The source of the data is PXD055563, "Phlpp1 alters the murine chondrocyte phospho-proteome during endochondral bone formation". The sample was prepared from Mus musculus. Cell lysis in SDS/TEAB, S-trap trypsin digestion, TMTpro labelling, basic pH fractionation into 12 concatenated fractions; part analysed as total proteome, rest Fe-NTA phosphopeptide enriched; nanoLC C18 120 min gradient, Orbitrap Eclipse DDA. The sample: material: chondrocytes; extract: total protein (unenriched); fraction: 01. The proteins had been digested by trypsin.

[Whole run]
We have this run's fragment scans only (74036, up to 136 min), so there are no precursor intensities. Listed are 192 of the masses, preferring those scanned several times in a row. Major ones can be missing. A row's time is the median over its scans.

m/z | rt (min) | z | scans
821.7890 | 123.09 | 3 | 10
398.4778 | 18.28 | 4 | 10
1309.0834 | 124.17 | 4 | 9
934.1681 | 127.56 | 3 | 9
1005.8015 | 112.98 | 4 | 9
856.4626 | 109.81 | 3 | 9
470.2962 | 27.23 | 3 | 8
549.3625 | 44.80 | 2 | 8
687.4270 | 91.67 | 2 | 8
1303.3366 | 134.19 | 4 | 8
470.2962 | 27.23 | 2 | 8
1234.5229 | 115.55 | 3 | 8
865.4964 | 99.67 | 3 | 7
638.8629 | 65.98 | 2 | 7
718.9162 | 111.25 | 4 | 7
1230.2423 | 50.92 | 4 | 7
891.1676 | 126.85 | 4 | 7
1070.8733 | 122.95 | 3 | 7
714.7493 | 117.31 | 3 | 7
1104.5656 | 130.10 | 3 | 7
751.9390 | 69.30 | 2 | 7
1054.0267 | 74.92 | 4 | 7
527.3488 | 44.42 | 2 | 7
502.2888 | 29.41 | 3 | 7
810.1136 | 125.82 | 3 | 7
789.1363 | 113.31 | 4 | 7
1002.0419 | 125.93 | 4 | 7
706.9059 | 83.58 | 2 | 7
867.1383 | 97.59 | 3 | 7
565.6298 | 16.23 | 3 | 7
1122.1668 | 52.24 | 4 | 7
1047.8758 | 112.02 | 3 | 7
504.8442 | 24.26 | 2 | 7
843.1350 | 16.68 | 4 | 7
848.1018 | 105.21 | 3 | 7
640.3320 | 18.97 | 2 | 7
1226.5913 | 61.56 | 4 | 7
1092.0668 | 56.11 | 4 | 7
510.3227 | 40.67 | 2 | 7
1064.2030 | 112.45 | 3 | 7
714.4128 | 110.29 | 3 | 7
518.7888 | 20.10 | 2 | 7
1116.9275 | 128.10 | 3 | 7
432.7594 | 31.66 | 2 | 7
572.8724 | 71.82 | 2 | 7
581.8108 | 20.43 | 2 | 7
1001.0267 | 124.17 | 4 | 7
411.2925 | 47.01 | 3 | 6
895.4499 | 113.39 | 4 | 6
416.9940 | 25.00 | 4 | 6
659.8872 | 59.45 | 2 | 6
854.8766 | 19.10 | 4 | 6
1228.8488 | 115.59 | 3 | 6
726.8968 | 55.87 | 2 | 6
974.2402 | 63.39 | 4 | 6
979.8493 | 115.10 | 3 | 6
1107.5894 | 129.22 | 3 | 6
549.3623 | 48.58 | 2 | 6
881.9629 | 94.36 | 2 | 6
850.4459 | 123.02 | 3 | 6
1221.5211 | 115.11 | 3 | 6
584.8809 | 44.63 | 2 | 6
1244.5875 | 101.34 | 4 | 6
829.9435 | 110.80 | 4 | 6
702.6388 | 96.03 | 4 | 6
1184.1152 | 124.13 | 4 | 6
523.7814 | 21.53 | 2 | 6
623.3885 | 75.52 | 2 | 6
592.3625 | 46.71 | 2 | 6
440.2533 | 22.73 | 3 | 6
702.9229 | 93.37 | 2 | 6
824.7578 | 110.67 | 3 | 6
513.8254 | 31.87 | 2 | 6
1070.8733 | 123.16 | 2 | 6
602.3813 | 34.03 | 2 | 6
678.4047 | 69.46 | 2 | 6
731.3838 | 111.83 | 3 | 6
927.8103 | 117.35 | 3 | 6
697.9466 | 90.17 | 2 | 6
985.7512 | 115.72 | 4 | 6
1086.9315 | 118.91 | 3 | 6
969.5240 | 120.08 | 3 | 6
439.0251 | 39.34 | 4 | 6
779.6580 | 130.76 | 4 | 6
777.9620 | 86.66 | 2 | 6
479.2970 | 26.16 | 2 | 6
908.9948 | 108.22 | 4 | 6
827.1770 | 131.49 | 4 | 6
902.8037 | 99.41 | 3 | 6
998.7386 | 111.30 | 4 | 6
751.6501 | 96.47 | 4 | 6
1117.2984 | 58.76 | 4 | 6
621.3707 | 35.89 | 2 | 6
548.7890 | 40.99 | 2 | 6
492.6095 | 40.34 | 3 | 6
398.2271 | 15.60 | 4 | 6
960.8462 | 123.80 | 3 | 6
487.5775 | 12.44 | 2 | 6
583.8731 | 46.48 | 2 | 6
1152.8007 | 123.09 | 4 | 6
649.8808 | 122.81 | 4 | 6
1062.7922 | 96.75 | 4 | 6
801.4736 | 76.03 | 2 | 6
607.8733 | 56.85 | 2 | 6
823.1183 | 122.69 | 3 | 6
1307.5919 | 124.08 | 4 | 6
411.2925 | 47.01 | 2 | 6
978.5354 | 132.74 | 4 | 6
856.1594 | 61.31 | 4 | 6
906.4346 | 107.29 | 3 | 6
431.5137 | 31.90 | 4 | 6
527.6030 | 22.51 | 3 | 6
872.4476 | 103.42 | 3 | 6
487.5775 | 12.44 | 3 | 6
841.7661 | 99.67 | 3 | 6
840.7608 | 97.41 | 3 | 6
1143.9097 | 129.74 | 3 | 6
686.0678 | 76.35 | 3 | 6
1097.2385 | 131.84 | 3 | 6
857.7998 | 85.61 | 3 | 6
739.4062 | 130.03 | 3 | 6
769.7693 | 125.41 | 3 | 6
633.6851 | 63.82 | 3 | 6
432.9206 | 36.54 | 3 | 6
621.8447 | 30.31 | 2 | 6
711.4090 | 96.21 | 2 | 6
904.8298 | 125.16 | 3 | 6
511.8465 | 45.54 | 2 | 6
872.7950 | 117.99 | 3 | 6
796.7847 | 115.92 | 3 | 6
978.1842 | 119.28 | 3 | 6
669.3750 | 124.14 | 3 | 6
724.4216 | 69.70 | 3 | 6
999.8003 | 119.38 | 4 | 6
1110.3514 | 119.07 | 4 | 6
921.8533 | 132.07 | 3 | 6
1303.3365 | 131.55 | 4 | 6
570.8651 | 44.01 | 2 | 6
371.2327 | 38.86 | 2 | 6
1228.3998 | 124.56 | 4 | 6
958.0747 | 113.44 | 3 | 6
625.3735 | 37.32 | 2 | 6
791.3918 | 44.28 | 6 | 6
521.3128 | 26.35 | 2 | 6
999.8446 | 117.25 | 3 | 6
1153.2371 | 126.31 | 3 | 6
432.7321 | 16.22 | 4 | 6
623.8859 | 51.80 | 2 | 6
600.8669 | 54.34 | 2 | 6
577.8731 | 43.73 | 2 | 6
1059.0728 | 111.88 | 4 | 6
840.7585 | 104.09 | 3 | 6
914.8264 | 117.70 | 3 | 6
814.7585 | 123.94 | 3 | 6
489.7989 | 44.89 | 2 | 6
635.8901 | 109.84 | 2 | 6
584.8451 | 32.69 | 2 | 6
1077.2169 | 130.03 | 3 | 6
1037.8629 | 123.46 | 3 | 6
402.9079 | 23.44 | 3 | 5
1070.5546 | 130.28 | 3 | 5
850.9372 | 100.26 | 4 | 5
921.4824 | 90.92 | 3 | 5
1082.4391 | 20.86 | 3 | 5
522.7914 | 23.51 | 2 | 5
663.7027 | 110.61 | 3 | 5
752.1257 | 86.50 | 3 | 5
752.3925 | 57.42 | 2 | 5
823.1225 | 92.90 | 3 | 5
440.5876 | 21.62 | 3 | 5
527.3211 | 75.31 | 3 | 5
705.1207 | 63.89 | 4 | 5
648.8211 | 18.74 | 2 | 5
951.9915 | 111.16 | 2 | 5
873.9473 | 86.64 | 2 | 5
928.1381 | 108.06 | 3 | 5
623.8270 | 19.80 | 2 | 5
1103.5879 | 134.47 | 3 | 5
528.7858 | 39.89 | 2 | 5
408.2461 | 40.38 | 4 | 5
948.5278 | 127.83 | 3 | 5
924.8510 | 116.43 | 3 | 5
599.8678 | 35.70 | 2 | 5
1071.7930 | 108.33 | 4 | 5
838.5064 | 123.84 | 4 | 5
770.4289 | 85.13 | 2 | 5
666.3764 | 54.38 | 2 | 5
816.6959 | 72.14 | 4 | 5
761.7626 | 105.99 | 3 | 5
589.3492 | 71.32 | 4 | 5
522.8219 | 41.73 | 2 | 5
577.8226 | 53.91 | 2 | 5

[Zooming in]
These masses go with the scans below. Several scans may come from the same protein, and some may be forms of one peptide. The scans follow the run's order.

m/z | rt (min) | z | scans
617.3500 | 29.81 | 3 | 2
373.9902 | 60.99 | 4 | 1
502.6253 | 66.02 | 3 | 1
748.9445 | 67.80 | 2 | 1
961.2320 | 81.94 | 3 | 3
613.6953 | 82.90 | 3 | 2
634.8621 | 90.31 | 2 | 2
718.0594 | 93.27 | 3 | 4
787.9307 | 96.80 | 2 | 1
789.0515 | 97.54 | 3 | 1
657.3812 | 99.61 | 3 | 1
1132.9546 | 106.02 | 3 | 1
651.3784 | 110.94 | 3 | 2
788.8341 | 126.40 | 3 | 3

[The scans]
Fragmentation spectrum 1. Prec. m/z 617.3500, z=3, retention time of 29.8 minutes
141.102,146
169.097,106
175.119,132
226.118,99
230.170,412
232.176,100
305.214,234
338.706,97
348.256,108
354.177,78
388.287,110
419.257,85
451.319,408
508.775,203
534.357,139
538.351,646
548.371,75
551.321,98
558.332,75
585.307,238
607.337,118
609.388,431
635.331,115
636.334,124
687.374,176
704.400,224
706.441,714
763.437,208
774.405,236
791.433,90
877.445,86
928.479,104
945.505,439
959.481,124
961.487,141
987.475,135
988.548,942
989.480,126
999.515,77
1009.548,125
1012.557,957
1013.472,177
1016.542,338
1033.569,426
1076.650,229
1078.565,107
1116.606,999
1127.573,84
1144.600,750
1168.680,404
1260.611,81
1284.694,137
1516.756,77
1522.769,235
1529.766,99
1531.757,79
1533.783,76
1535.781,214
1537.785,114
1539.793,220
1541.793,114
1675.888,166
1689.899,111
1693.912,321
Peptide: [TMTpro]-RNESPGAQPASK[TMTpro]
Estimated probability: 98%
Ions assigned: 226.12 (internal-PGA), 305.21 (intact tag), 354.18 (internal-PGAQ), 451.32 (y1+), 508.78 (b7++), 538.35 (y2+), 558.33 (b2-NH3+), 609.39 (y3+), 687.37 (b3-NH3+), 704.40 (b3+), 706.44 (y4+), 763.44 (a4+), 774.41 (b4-NH3+), 791.43 (b4+), 928.48 (b6-NH3+), 945.51 (b6+), 988.55 (a7+), 999.52 (b7-NH3+), 1016.54 (b7+), 1116.61 (a8+), 1127.57 (b8-NH3+), 1144.60 (b8+)

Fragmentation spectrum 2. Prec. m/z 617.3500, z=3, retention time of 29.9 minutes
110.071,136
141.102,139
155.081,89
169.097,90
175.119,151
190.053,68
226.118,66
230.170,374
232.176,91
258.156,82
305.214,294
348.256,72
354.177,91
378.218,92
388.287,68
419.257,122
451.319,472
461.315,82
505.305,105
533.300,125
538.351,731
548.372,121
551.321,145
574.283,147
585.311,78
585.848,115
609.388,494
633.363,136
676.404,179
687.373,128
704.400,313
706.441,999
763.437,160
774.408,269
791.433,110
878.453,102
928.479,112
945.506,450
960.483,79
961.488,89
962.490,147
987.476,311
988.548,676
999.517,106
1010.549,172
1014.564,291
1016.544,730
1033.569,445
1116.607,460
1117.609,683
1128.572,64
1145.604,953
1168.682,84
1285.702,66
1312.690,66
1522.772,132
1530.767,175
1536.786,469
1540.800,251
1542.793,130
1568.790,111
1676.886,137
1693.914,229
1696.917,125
The same precursor as scan 1 and at about the same time. Recurring here: that scan's b3+, b4+, b6+, b7+, y1+, y2+, y3+ and y4+.
Peptide: [TMTpro]-RNESPGAQPASK[TMTpro]
Estimated probability: 99%
Ions assigned: 226.12 (internal-PGA), 305.21 (intact tag), 354.18 (internal-PGAQ), 451.32 (y1+), 461.32 (b1+), 538.35 (y2+), 609.39 (y3+), 676.40 (a3+), 687.37 (b3-NH3+), 704.40 (b3+), 706.44 (y4+), 763.44 (a4+), 774.41 (b4-NH3+), 791.43 (b4+), 928.48 (b6-NH3+), 945.51 (b6+), 988.55 (a7+), 999.52 (b7-NH3+), 1016.54 (b7+), 1312.69 (b10+)

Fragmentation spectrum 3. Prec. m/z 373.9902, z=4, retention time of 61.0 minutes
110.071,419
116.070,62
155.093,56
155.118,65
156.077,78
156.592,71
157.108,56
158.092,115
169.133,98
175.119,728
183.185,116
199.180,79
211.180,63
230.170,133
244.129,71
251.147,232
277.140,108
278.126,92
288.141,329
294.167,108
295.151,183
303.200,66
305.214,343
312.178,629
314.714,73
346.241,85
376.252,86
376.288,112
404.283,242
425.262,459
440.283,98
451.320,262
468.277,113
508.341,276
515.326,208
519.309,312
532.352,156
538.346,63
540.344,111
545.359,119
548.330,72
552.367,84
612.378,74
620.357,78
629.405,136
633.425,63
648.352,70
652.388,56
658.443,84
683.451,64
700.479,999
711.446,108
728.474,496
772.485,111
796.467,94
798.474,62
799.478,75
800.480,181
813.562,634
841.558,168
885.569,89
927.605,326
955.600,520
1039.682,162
Peptide: [TMTpro]-ARPVINILHR
Estimated probability: 99%
Ions assigned: 110.07 (imm(H)), 156.59 (y2++), 157.11 (y1-H2O+), 158.09 (y1-NH3+), 175.12 (y1+), 294.17 (y2-H2O+), 295.15 (y2-NH3+), 305.21 (intact tag), 312.18 (y2+), 376.25 (b1+), 425.26 (y3+), 440.28 (b9+++), 515.33 (b2-NH3+), 532.35 (b2+), 538.35 (y4+), 612.38 (b3-NH3+), 629.41 (b3+), 652.39 (y5+), 700.48 (a4+), 711.45 (b4-NH3+), 728.47 (b4+), 813.56 (a5+), 841.56 (b5+), 927.61 (a6+), 955.60 (b6+)

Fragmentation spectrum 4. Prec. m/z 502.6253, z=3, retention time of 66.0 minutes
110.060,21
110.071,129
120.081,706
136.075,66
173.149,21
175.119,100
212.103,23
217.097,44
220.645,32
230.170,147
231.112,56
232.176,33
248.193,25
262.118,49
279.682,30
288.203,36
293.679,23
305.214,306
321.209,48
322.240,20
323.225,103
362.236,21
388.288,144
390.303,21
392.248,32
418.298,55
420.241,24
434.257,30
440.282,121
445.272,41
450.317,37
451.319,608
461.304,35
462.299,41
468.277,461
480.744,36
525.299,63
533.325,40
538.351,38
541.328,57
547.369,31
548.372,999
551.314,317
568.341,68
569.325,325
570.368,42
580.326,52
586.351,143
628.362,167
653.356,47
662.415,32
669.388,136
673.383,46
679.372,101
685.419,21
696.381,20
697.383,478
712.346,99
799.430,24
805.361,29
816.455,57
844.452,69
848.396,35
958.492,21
Peptide: [TMTpro]-YTQFNPK[TMTpro]
Estimated probability: 99%
Ions assigned: 120.08 (imm(F)), 136.08 (imm(Y)), 212.10 (internal-NP), 262.12 (internal-FN), 305.21 (intact tag), 440.28 (a1+), 451.32 (y1+), 468.28 (b1+), 541.33 (a2+), 548.37 (y2+), 551.31 (b2-H2O+), 569.33 (b2+), 662.42 (y3+), 669.39 (a3+), 679.37 (b3-H2O+), 697.38 (b3+), 816.46 (a4+), 844.45 (b4+), 958.49 (b5+)

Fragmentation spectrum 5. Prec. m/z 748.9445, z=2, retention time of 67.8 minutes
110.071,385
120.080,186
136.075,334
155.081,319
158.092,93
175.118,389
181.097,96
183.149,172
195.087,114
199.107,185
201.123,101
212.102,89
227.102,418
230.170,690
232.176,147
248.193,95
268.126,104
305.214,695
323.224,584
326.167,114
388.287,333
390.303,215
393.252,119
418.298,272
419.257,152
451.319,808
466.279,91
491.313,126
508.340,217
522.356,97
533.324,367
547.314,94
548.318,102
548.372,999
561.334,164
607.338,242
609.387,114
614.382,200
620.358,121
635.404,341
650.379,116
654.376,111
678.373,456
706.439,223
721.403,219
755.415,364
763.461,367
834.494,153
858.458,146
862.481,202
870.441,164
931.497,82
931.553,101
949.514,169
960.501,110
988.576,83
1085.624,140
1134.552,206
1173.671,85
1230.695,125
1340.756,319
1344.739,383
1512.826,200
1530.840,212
Peptide: [TMTpro]-IDSEISPK[TMTpro]
Estimated probability: 99%
Ions assigned: 305.21 (intact tag), 390.30 (a1+), 418.30 (b1+), 451.32 (y1+), 533.32 (b2+), 548.37 (y2+), 620.36 (b3+), 635.40 (y3+), 862.48 (b5+), 931.50 (b6-H2O+), 949.51 (b6+)

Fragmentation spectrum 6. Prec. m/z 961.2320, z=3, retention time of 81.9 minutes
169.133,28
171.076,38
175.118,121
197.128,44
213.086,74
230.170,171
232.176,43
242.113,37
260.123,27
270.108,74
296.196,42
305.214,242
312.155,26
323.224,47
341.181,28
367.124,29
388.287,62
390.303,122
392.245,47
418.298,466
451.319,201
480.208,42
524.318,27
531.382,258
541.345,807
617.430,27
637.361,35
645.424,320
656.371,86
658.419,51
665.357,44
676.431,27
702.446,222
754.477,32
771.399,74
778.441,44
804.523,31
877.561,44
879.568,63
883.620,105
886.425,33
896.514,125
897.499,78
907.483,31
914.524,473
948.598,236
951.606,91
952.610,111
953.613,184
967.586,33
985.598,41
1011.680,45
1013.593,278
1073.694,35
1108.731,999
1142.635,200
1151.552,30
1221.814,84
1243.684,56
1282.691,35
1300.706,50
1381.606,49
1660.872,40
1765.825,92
Peptide: [TMTpro]-LLNGPDVETGTSTAIPQK[TMTpro]K[TMTpro]
Estimated probability: 99%
Ions assigned: 213.09 (internal-PD), 242.11 (internal-TGT-H2O), 260.12 (internal-TGT), 270.11 (internal-GPD), 305.21 (intact tag), 312.16 (internal-PDV), 390.30 (a1+), 418.30 (b1+), 451.32 (y1+), 531.38 (b2+), 617.43 (a3+), 645.42 (b3+), 658.42 (internal-PQK[TMTpro]), 702.45 (b4+), 883.62 (y2+), 896.51 (b6-H2O+), 897.50 (b6-NH3+), 914.52 (b6+), 985.60 (a7+), 1011.68 (y3+), 1013.59 (b7+), 1108.73 (y4+), 1142.64 (b8+), 1221.81 (y5+), 1243.68 (b9+), 1282.69 (b10-H2O+), 1300.71 (b10+), 1660.87 (b14+)
Apparently also in the isolation window: [TMTpro]-SSWLEEDDDPVVAR (2+), giving 175.12 (y1+), 541.35 (y5+), 656.37 (y6+), 665.36 (b3+), 771.40 (y7+), 778.44 (b4+), 886.43 (y8+), 907.48 (b5+), 1151.55 (b7+), 1381.61 (b9+)

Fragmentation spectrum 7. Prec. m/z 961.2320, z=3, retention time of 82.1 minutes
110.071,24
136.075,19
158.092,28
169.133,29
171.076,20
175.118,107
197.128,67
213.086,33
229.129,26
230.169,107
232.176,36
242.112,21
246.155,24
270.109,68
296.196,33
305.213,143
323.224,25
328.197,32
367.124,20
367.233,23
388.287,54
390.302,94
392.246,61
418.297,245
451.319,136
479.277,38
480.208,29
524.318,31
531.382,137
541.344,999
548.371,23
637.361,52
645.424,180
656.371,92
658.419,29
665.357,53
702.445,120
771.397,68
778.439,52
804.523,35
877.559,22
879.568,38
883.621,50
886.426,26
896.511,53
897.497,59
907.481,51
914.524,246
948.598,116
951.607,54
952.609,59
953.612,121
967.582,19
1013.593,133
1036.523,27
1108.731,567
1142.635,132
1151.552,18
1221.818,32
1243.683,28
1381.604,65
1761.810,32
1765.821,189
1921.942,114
The same precursor as scan 6 and at about the same time. Shared peaks include scan 6's b6+, b7+, b8+, b9+, y1+, y2+, y4+ and y5+.
Peptide: [TMTpro]-LLNGPDVETGTSTAIPQK[TMTpro]K[TMTpro]
Estimated probability: 99%
Ions assigned: 270.11 (internal-GPD), 305.21 (intact tag), 390.30 (a1+), 418.30 (b1+), 451.32 (y1+), 531.38 (b2+), 645.42 (b3+), 658.42 (internal-PQK[TMTpro]), 702.45 (b4+), 883.62 (y2+), 896.51 (b6-H2O+), 897.50 (b6-NH3+), 914.52 (b6+), 1013.59 (b7+), 1108.73 (y4+), 1142.64 (b8+), 1221.82 (y5+), 1243.68 (b9+)
Apparently also in the isolation window: [TMTpro]-SSWLEEDDDPVVAR (2+), giving 175.12 (y1+), 246.16 (y2+), 479.28 (b2+), 541.34 (y5+), 656.37 (y6+), 665.36 (b3+), 771.40 (y7+), 778.44 (b4+), 886.43 (y8+), 907.48 (b5+), 1036.52 (b6+), 1151.55 (b7+), 1381.60 (b9+)

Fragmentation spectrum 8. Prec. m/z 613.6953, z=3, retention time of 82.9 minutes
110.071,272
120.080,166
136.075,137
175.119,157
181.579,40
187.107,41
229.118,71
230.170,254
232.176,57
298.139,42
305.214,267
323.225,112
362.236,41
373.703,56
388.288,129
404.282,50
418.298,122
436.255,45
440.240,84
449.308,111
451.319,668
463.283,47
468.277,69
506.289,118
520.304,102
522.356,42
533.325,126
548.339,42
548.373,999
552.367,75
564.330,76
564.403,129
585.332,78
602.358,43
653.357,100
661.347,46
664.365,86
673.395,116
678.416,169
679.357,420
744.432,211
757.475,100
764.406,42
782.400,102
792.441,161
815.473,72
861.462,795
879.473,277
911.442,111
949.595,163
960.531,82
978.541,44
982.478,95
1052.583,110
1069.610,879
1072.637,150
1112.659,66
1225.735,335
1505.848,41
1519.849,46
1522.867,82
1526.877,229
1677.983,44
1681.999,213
Peptide: [TMTpro]-GTTDLSVEALPK[TMTpro]
Estimated probability: 99%
Ions assigned: 305.21 (intact tag), 362.24 (b1+), 451.32 (y1+), 463.28 (b2+), 548.37 (y2+), 564.33 (b3+), 661.35 (b4-H2O+), 679.36 (b4+), 792.44 (b5+), 861.46 (b6-H2O+), 879.47 (b6+), 960.53 (b7-H2O+), 978.54 (b7+)

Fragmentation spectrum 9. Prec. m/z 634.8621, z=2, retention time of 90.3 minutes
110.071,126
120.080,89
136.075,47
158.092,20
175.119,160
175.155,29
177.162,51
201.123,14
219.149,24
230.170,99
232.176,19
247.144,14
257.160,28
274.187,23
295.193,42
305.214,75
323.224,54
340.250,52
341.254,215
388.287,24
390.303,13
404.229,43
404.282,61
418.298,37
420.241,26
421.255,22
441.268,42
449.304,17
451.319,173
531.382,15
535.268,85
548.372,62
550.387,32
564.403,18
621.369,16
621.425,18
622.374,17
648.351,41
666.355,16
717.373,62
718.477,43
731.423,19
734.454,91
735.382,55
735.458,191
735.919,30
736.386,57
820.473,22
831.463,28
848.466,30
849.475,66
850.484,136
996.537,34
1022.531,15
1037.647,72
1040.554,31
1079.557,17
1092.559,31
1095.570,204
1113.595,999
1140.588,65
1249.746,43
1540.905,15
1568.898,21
Peptide: [TMTpro]-DDISIFVR
Estimated probability: 99%
Ions assigned: 120.08 (imm(F)), 158.09 (y1-NH3+), 175.12 (y1+), 257.16 (y2-NH3+), 274.19 (y2+), 305.21 (intact tag), 404.23 (y3-NH3+), 420.24 (b1+), 421.26 (y3+), 535.27 (b2+), 621.37 (y5+), 648.35 (b3+), 717.37 (b4-H2O+), 734.45 (y6+), 735.38 (b4+), 820.47 (a5+), 831.46 (y7-H2O+), 848.47 (b5+), 849.48 (y7+)

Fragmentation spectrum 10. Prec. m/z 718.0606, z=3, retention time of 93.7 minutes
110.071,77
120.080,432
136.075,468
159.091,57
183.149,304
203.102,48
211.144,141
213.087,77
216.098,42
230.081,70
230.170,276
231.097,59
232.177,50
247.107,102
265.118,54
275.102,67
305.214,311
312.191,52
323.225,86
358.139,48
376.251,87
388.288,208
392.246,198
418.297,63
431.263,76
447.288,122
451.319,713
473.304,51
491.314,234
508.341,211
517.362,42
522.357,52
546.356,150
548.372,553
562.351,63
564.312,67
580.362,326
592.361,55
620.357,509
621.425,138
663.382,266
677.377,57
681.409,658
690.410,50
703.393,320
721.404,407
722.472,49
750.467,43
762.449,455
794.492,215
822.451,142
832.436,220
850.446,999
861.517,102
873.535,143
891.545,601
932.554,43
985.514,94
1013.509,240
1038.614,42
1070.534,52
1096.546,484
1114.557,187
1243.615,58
Peptide: [TMTpro]-SVETEYTFPLTEK[TMTpro]
Estimated probability: 99%
Ions assigned: 120.08 (imm(F)), 136.08 (imm(Y)), 183.15 (internal-PL-CO), 203.10 (internal-ET-CO), 211.14 (internal-PL), 213.09 (internal-ET-H2O), 231.10 (internal-ET), 247.11 (internal-YT-H2O), 265.12 (internal-YT), 305.21 (intact tag), 312.19 (internal-PLT), 392.25 (b1+), 451.32 (y1+), 473.30 (b2-H2O+), 491.31 (b2+), 562.35 (y2-H2O+), 580.36 (y2+), 592.36 (a3+), 620.36 (b3+), 681.41 (y3+), 703.39 (b4-H2O+), 721.40 (b4+), 794.49 (y4+), 822.45 (a5+), 832.44 (b5-H2O+), 850.45 (b5+), 873.54 (y5-H2O+), 891.55 (y5+), 985.51 (a6+), 1013.51 (b6+), 1038.61 (y6+), 1096.55 (b7-H2O+), 1114.56 (b7+), 1243.62 (b8-H2O+)

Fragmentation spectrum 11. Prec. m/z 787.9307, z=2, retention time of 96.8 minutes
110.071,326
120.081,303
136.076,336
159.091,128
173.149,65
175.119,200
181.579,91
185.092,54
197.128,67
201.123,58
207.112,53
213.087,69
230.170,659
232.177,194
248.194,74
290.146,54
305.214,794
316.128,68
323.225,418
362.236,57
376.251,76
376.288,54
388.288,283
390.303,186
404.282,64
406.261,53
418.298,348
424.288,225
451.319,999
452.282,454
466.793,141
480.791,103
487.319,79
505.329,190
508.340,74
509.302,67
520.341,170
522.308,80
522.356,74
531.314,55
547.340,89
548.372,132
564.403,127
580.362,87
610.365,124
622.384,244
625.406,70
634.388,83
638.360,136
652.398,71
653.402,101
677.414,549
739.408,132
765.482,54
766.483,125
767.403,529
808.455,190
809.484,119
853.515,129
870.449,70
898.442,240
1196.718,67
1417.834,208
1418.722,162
Peptide: [TMTpro]-FWEMPEK[TMTpro]
Estimated probability: 99%
Ions assigned: 120.08 (imm(F)), 159.09 (imm(W)), 305.21 (intact tag), 424.29 (a1+), 451.32 (y1+), 452.28 (b1+), 580.36 (y2+), 610.37 (a2+), 638.36 (b2+), 677.41 (y3+), 739.41 (a3+), 767.40 (b3+), 808.46 (y4+), 870.45 (a4+), 898.44 (b4+)

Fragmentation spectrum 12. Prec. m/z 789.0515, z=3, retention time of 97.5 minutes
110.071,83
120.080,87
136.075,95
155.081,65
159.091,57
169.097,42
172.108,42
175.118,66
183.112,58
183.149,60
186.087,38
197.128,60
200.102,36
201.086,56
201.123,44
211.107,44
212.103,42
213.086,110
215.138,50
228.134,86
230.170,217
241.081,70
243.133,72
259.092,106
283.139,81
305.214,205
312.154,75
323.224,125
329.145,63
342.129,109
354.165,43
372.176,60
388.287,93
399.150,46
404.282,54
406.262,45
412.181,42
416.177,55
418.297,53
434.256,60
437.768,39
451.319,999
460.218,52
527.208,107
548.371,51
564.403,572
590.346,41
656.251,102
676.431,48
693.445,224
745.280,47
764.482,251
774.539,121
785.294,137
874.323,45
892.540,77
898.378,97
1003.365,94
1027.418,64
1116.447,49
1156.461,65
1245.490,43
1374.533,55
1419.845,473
Peptide: MSPDEGQEELEEVQAELK[TMTpro]
Estimated probability: 99%
Ions assigned: 305.21 (intact tag), 329.15 (internal-QAE), 342.13 (internal-PDE), 354.17 (internal-EEL-H2O), 372.18 (internal-EEL), 399.15 (internal-PDEG), 437.77 (y5-H2O++), 451.32 (y1+), 527.21 (internal-PDEGQ), 564.40 (y2+), 656.25 (internal-PDEGQE), 693.45 (y3+), 745.28 (b7+), 764.48 (y4+), 874.32 (b8+), 892.54 (y5+), 1003.37 (b9+), 1116.45 (b10+), 1245.49 (b11+), 1374.53 (b12+)

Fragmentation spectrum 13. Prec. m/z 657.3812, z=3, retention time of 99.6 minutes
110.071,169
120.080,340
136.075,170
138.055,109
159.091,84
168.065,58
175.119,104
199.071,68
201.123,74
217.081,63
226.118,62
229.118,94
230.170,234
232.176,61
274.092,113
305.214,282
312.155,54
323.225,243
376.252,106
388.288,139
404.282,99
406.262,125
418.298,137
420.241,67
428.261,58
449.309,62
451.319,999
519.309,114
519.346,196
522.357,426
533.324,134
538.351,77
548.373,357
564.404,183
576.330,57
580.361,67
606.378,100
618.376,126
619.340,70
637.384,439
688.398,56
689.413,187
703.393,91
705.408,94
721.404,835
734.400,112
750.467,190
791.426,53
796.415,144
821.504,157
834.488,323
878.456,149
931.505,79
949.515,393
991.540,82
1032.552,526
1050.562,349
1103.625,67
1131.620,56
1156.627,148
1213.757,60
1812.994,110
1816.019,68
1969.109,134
Peptide: [TMTpro]-TLSDLDTVALDAK[TMTpro]
Estimated probability: 99%
Ions assigned: 199.07 (internal-DT-H2O), 201.12 (internal-LS), 217.08 (internal-DT), 229.12 (internal-DL), 305.21 (intact tag), 406.26 (b1+), 451.32 (y1+), 519.35 (b2+), 522.36 (y2+), 606.38 (b3+), 637.38 (y3+), 703.39 (b4-H2O+), 721.40 (b4+), 750.47 (y4+), 821.50 (y5+), 834.49 (b5+), 931.51 (b6-H2O+), 949.52 (b6+), 1032.55 (b7-H2O+), 1050.56 (b7+), 1131.62 (b8-H2O+)

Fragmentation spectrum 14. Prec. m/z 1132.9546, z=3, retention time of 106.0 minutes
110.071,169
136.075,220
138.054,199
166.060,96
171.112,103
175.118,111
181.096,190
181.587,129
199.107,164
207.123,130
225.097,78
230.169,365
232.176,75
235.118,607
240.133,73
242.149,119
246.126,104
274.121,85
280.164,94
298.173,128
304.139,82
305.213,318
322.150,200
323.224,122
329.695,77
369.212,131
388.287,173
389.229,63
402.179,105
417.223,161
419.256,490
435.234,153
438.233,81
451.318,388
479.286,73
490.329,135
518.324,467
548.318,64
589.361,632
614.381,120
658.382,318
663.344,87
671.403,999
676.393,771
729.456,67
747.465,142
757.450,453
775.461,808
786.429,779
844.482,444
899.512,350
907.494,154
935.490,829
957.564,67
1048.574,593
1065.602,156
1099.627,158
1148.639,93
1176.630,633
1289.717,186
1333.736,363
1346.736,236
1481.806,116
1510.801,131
Peptide: [TMTpro]-NVASVC[Carbamidomethyl]LQIGYPTVASVPHSIIN[Deamidated]GYK[TMTpro]
Estimated probability: 99%
Ions assigned: 110.07 (imm(H)), 136.08 (imm(Y)), 171.11 (internal-VA), 181.10 (internal-PT-H2O), 199.11 (internal-PT), 207.12 (internal-PH-CO), 225.10 (internal-HS), 235.12 (internal-PH), 242.15 (internal-LQ), 246.13 (internal-C[Carbamidomethyl]L-CO), 274.12 (internal-C[Carbamidomethyl]L), 280.16 (internal-PTV-H2O), 298.17 (internal-PTV), 304.14 (internal-PHS-H2O), 305.21 (intact tag), 322.15 (internal-PHS), 369.21 (internal-PTVA), 402.18 (internal-C[Carbamidomethyl]LQ), 419.26 (b1+), 435.23 (internal-PHSI), 451.32 (y1+), 490.33 (a2+), 518.32 (b2+), 548.32 (internal-PHSII), 589.36 (b3+), 614.38 (y2+), 658.38 (b4-H2O+), 663.34 (internal-PHSIIN[Deamidated]), 671.40 (y3+), 676.39 (b4+), 747.47 (a5+), 757.45 (b5-H2O+), 775.46 (b5+), 786.43 (y4+), 899.51 (y5+), 907.49 (a6+), 935.49 (b6+), 1048.57 (b7+), 1099.63 (y7+), 1148.64 (a8+), 1176.63 (b8+), 1289.72 (b9+), 1333.74 (y9+), 1346.74 (b10+)

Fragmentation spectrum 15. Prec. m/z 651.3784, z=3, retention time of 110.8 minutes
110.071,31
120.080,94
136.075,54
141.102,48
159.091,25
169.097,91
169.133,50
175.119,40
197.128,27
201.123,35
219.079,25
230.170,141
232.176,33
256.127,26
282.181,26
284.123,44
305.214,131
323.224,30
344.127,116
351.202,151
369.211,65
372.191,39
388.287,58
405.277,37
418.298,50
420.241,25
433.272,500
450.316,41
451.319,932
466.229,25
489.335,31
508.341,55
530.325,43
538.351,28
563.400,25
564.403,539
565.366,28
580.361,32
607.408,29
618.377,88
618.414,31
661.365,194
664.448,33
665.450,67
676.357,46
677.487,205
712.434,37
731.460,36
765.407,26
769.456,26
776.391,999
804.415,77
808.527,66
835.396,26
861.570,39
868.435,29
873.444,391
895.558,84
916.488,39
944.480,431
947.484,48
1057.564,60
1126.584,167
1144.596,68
Peptide: [TMTpro]-QPMDPALSMLIK[TMTpro]
Estimated probability: 99%
Ions assigned: 141.10 (internal-PA-CO), 169.10 (internal-PA), 201.12 (internal-LS), 219.08 (internal-SM), 282.18 (internal-PAL), 284.12 (internal-DPA), 305.21 (intact tag), 344.13 (internal-PMD), 369.21 (internal-PALS), 405.28 (a1+), 433.27 (b1+), 451.32 (y1+), 530.33 (b2+), 564.40 (y2+), 580.36 (y8-NH3++), 661.37 (b3+), 677.49 (y3+), 776.39 (b4+), 808.53 (y4+), 873.44 (b5+), 895.56 (y5+), 916.49 (a6+), 944.48 (b6+), 1057.56 (b7+), 1126.58 (b8-H2O+), 1144.60 (b8+)

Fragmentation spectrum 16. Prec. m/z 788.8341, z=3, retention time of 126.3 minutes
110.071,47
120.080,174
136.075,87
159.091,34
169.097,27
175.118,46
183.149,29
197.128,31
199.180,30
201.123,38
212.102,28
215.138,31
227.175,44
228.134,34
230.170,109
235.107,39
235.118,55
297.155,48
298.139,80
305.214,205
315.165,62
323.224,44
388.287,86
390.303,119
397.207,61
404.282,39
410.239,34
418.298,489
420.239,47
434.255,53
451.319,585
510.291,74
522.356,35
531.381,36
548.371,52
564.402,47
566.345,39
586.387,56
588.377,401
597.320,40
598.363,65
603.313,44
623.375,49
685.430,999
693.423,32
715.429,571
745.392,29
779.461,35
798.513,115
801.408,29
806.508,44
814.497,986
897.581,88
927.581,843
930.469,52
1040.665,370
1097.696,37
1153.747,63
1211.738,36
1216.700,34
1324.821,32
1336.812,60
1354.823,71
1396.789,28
Peptide: [TMTpro]-IPAEVLILNSIVLPHK[TMTpro]
Estimated probability: 99%
Ions assigned: 110.07 (imm(H)), 169.10 (internal-PA), 199.18 (internal-LI-CO), 201.12 (internal-SI), 227.18 (internal-LI), 228.13 (internal-LN), 235.12 (internal-PH), 297.16 (internal-LNS-H2O), 298.14 (internal-PAE), 305.21 (intact tag), 315.17 (internal-LNS), 390.30 (a1+), 397.21 (internal-PAEV), 418.30 (b1+), 451.32 (y1+), 510.29 (internal-PAEVL), 586.39 (b3+), 588.38 (y2+), 623.38 (internal-PAEVLI), 685.43 (y3+), 715.43 (b4+), 798.51 (y4+), 814.50 (b5+), 897.58 (y5+), 927.58 (b6+), 1040.67 (b7+), 1097.70 (y7+), 1153.75 (b8+), 1211.74 (y8+), 1324.82 (y9+), 1336.81 (b10-H2O+), 1354.82 (b10+)

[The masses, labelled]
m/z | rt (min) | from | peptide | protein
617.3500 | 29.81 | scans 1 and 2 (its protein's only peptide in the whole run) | [TMTpro]-RNESPGAQPASK[TMTpro] | Rgs3 (rests on one peptide)
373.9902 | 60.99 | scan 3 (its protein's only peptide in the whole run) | [TMTpro]-ARPVINILHR | Itga3 (rests on one peptide)
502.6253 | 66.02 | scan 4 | [TMTpro]-YTQFNPK[TMTpro] | Gne
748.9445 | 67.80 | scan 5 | [TMTpro]-IDSEISPK[TMTpro] | Esf1
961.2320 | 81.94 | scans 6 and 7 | [TMTpro]-LLNGPDVETGTSTAIPQK[TMTpro]K[TMTpro] | Tmem165
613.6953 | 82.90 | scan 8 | [TMTpro]-GTTDLSVEALPK[TMTpro] | Esf1
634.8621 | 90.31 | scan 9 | [TMTpro]-DDISIFVR | Atxn10
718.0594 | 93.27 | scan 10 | [TMTpro]-SVETEYTFPLTEK[TMTpro] | Rplp0
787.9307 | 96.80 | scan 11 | [TMTpro]-FWEMPEK[TMTpro] | Esf1
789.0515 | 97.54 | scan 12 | MSPDEGQEELEEVQAELK[TMTpro] | Tmem165
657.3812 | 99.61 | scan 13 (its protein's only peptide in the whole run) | [TMTpro]-TLSDLDTVALDAK[TMTpro] | Cenpe (rests on one peptide)
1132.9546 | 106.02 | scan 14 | [TMTpro]-NVASVC[Carbamidomethyl]LQIGYPTVASVPHSIIN[Deamidated]GYK[TMTpro] | Rplp0
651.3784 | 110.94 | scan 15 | [TMTpro]-QPMDPALSMLIK[TMTpro] | Esf1
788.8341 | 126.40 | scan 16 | [TMTpro]-IPAEVLILNSIVLPHK[TMTpro] | Gmppa

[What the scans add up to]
- Scans 5, 8, 11 and 15: 4 peptides of ESF1 homolog (Esf1, Q3V1V3). These scans cover residues 22-28, 151-158, 173-184 and 816-827 of its 845 residues.
- Scans 6, 7 and 12: 2 peptides of Putative divalent cation/proton antiporter TMEM165 (Tmem165, P52875). These scans cover residues 181-198 and 209-227 of its 323 residues.
- Scans 10 and 14: 2 peptides of Large ribosomal subunit protein uL10 (Rplp0, P14869). These scans cover residues 221-246 and 252-264 of its 317 residues.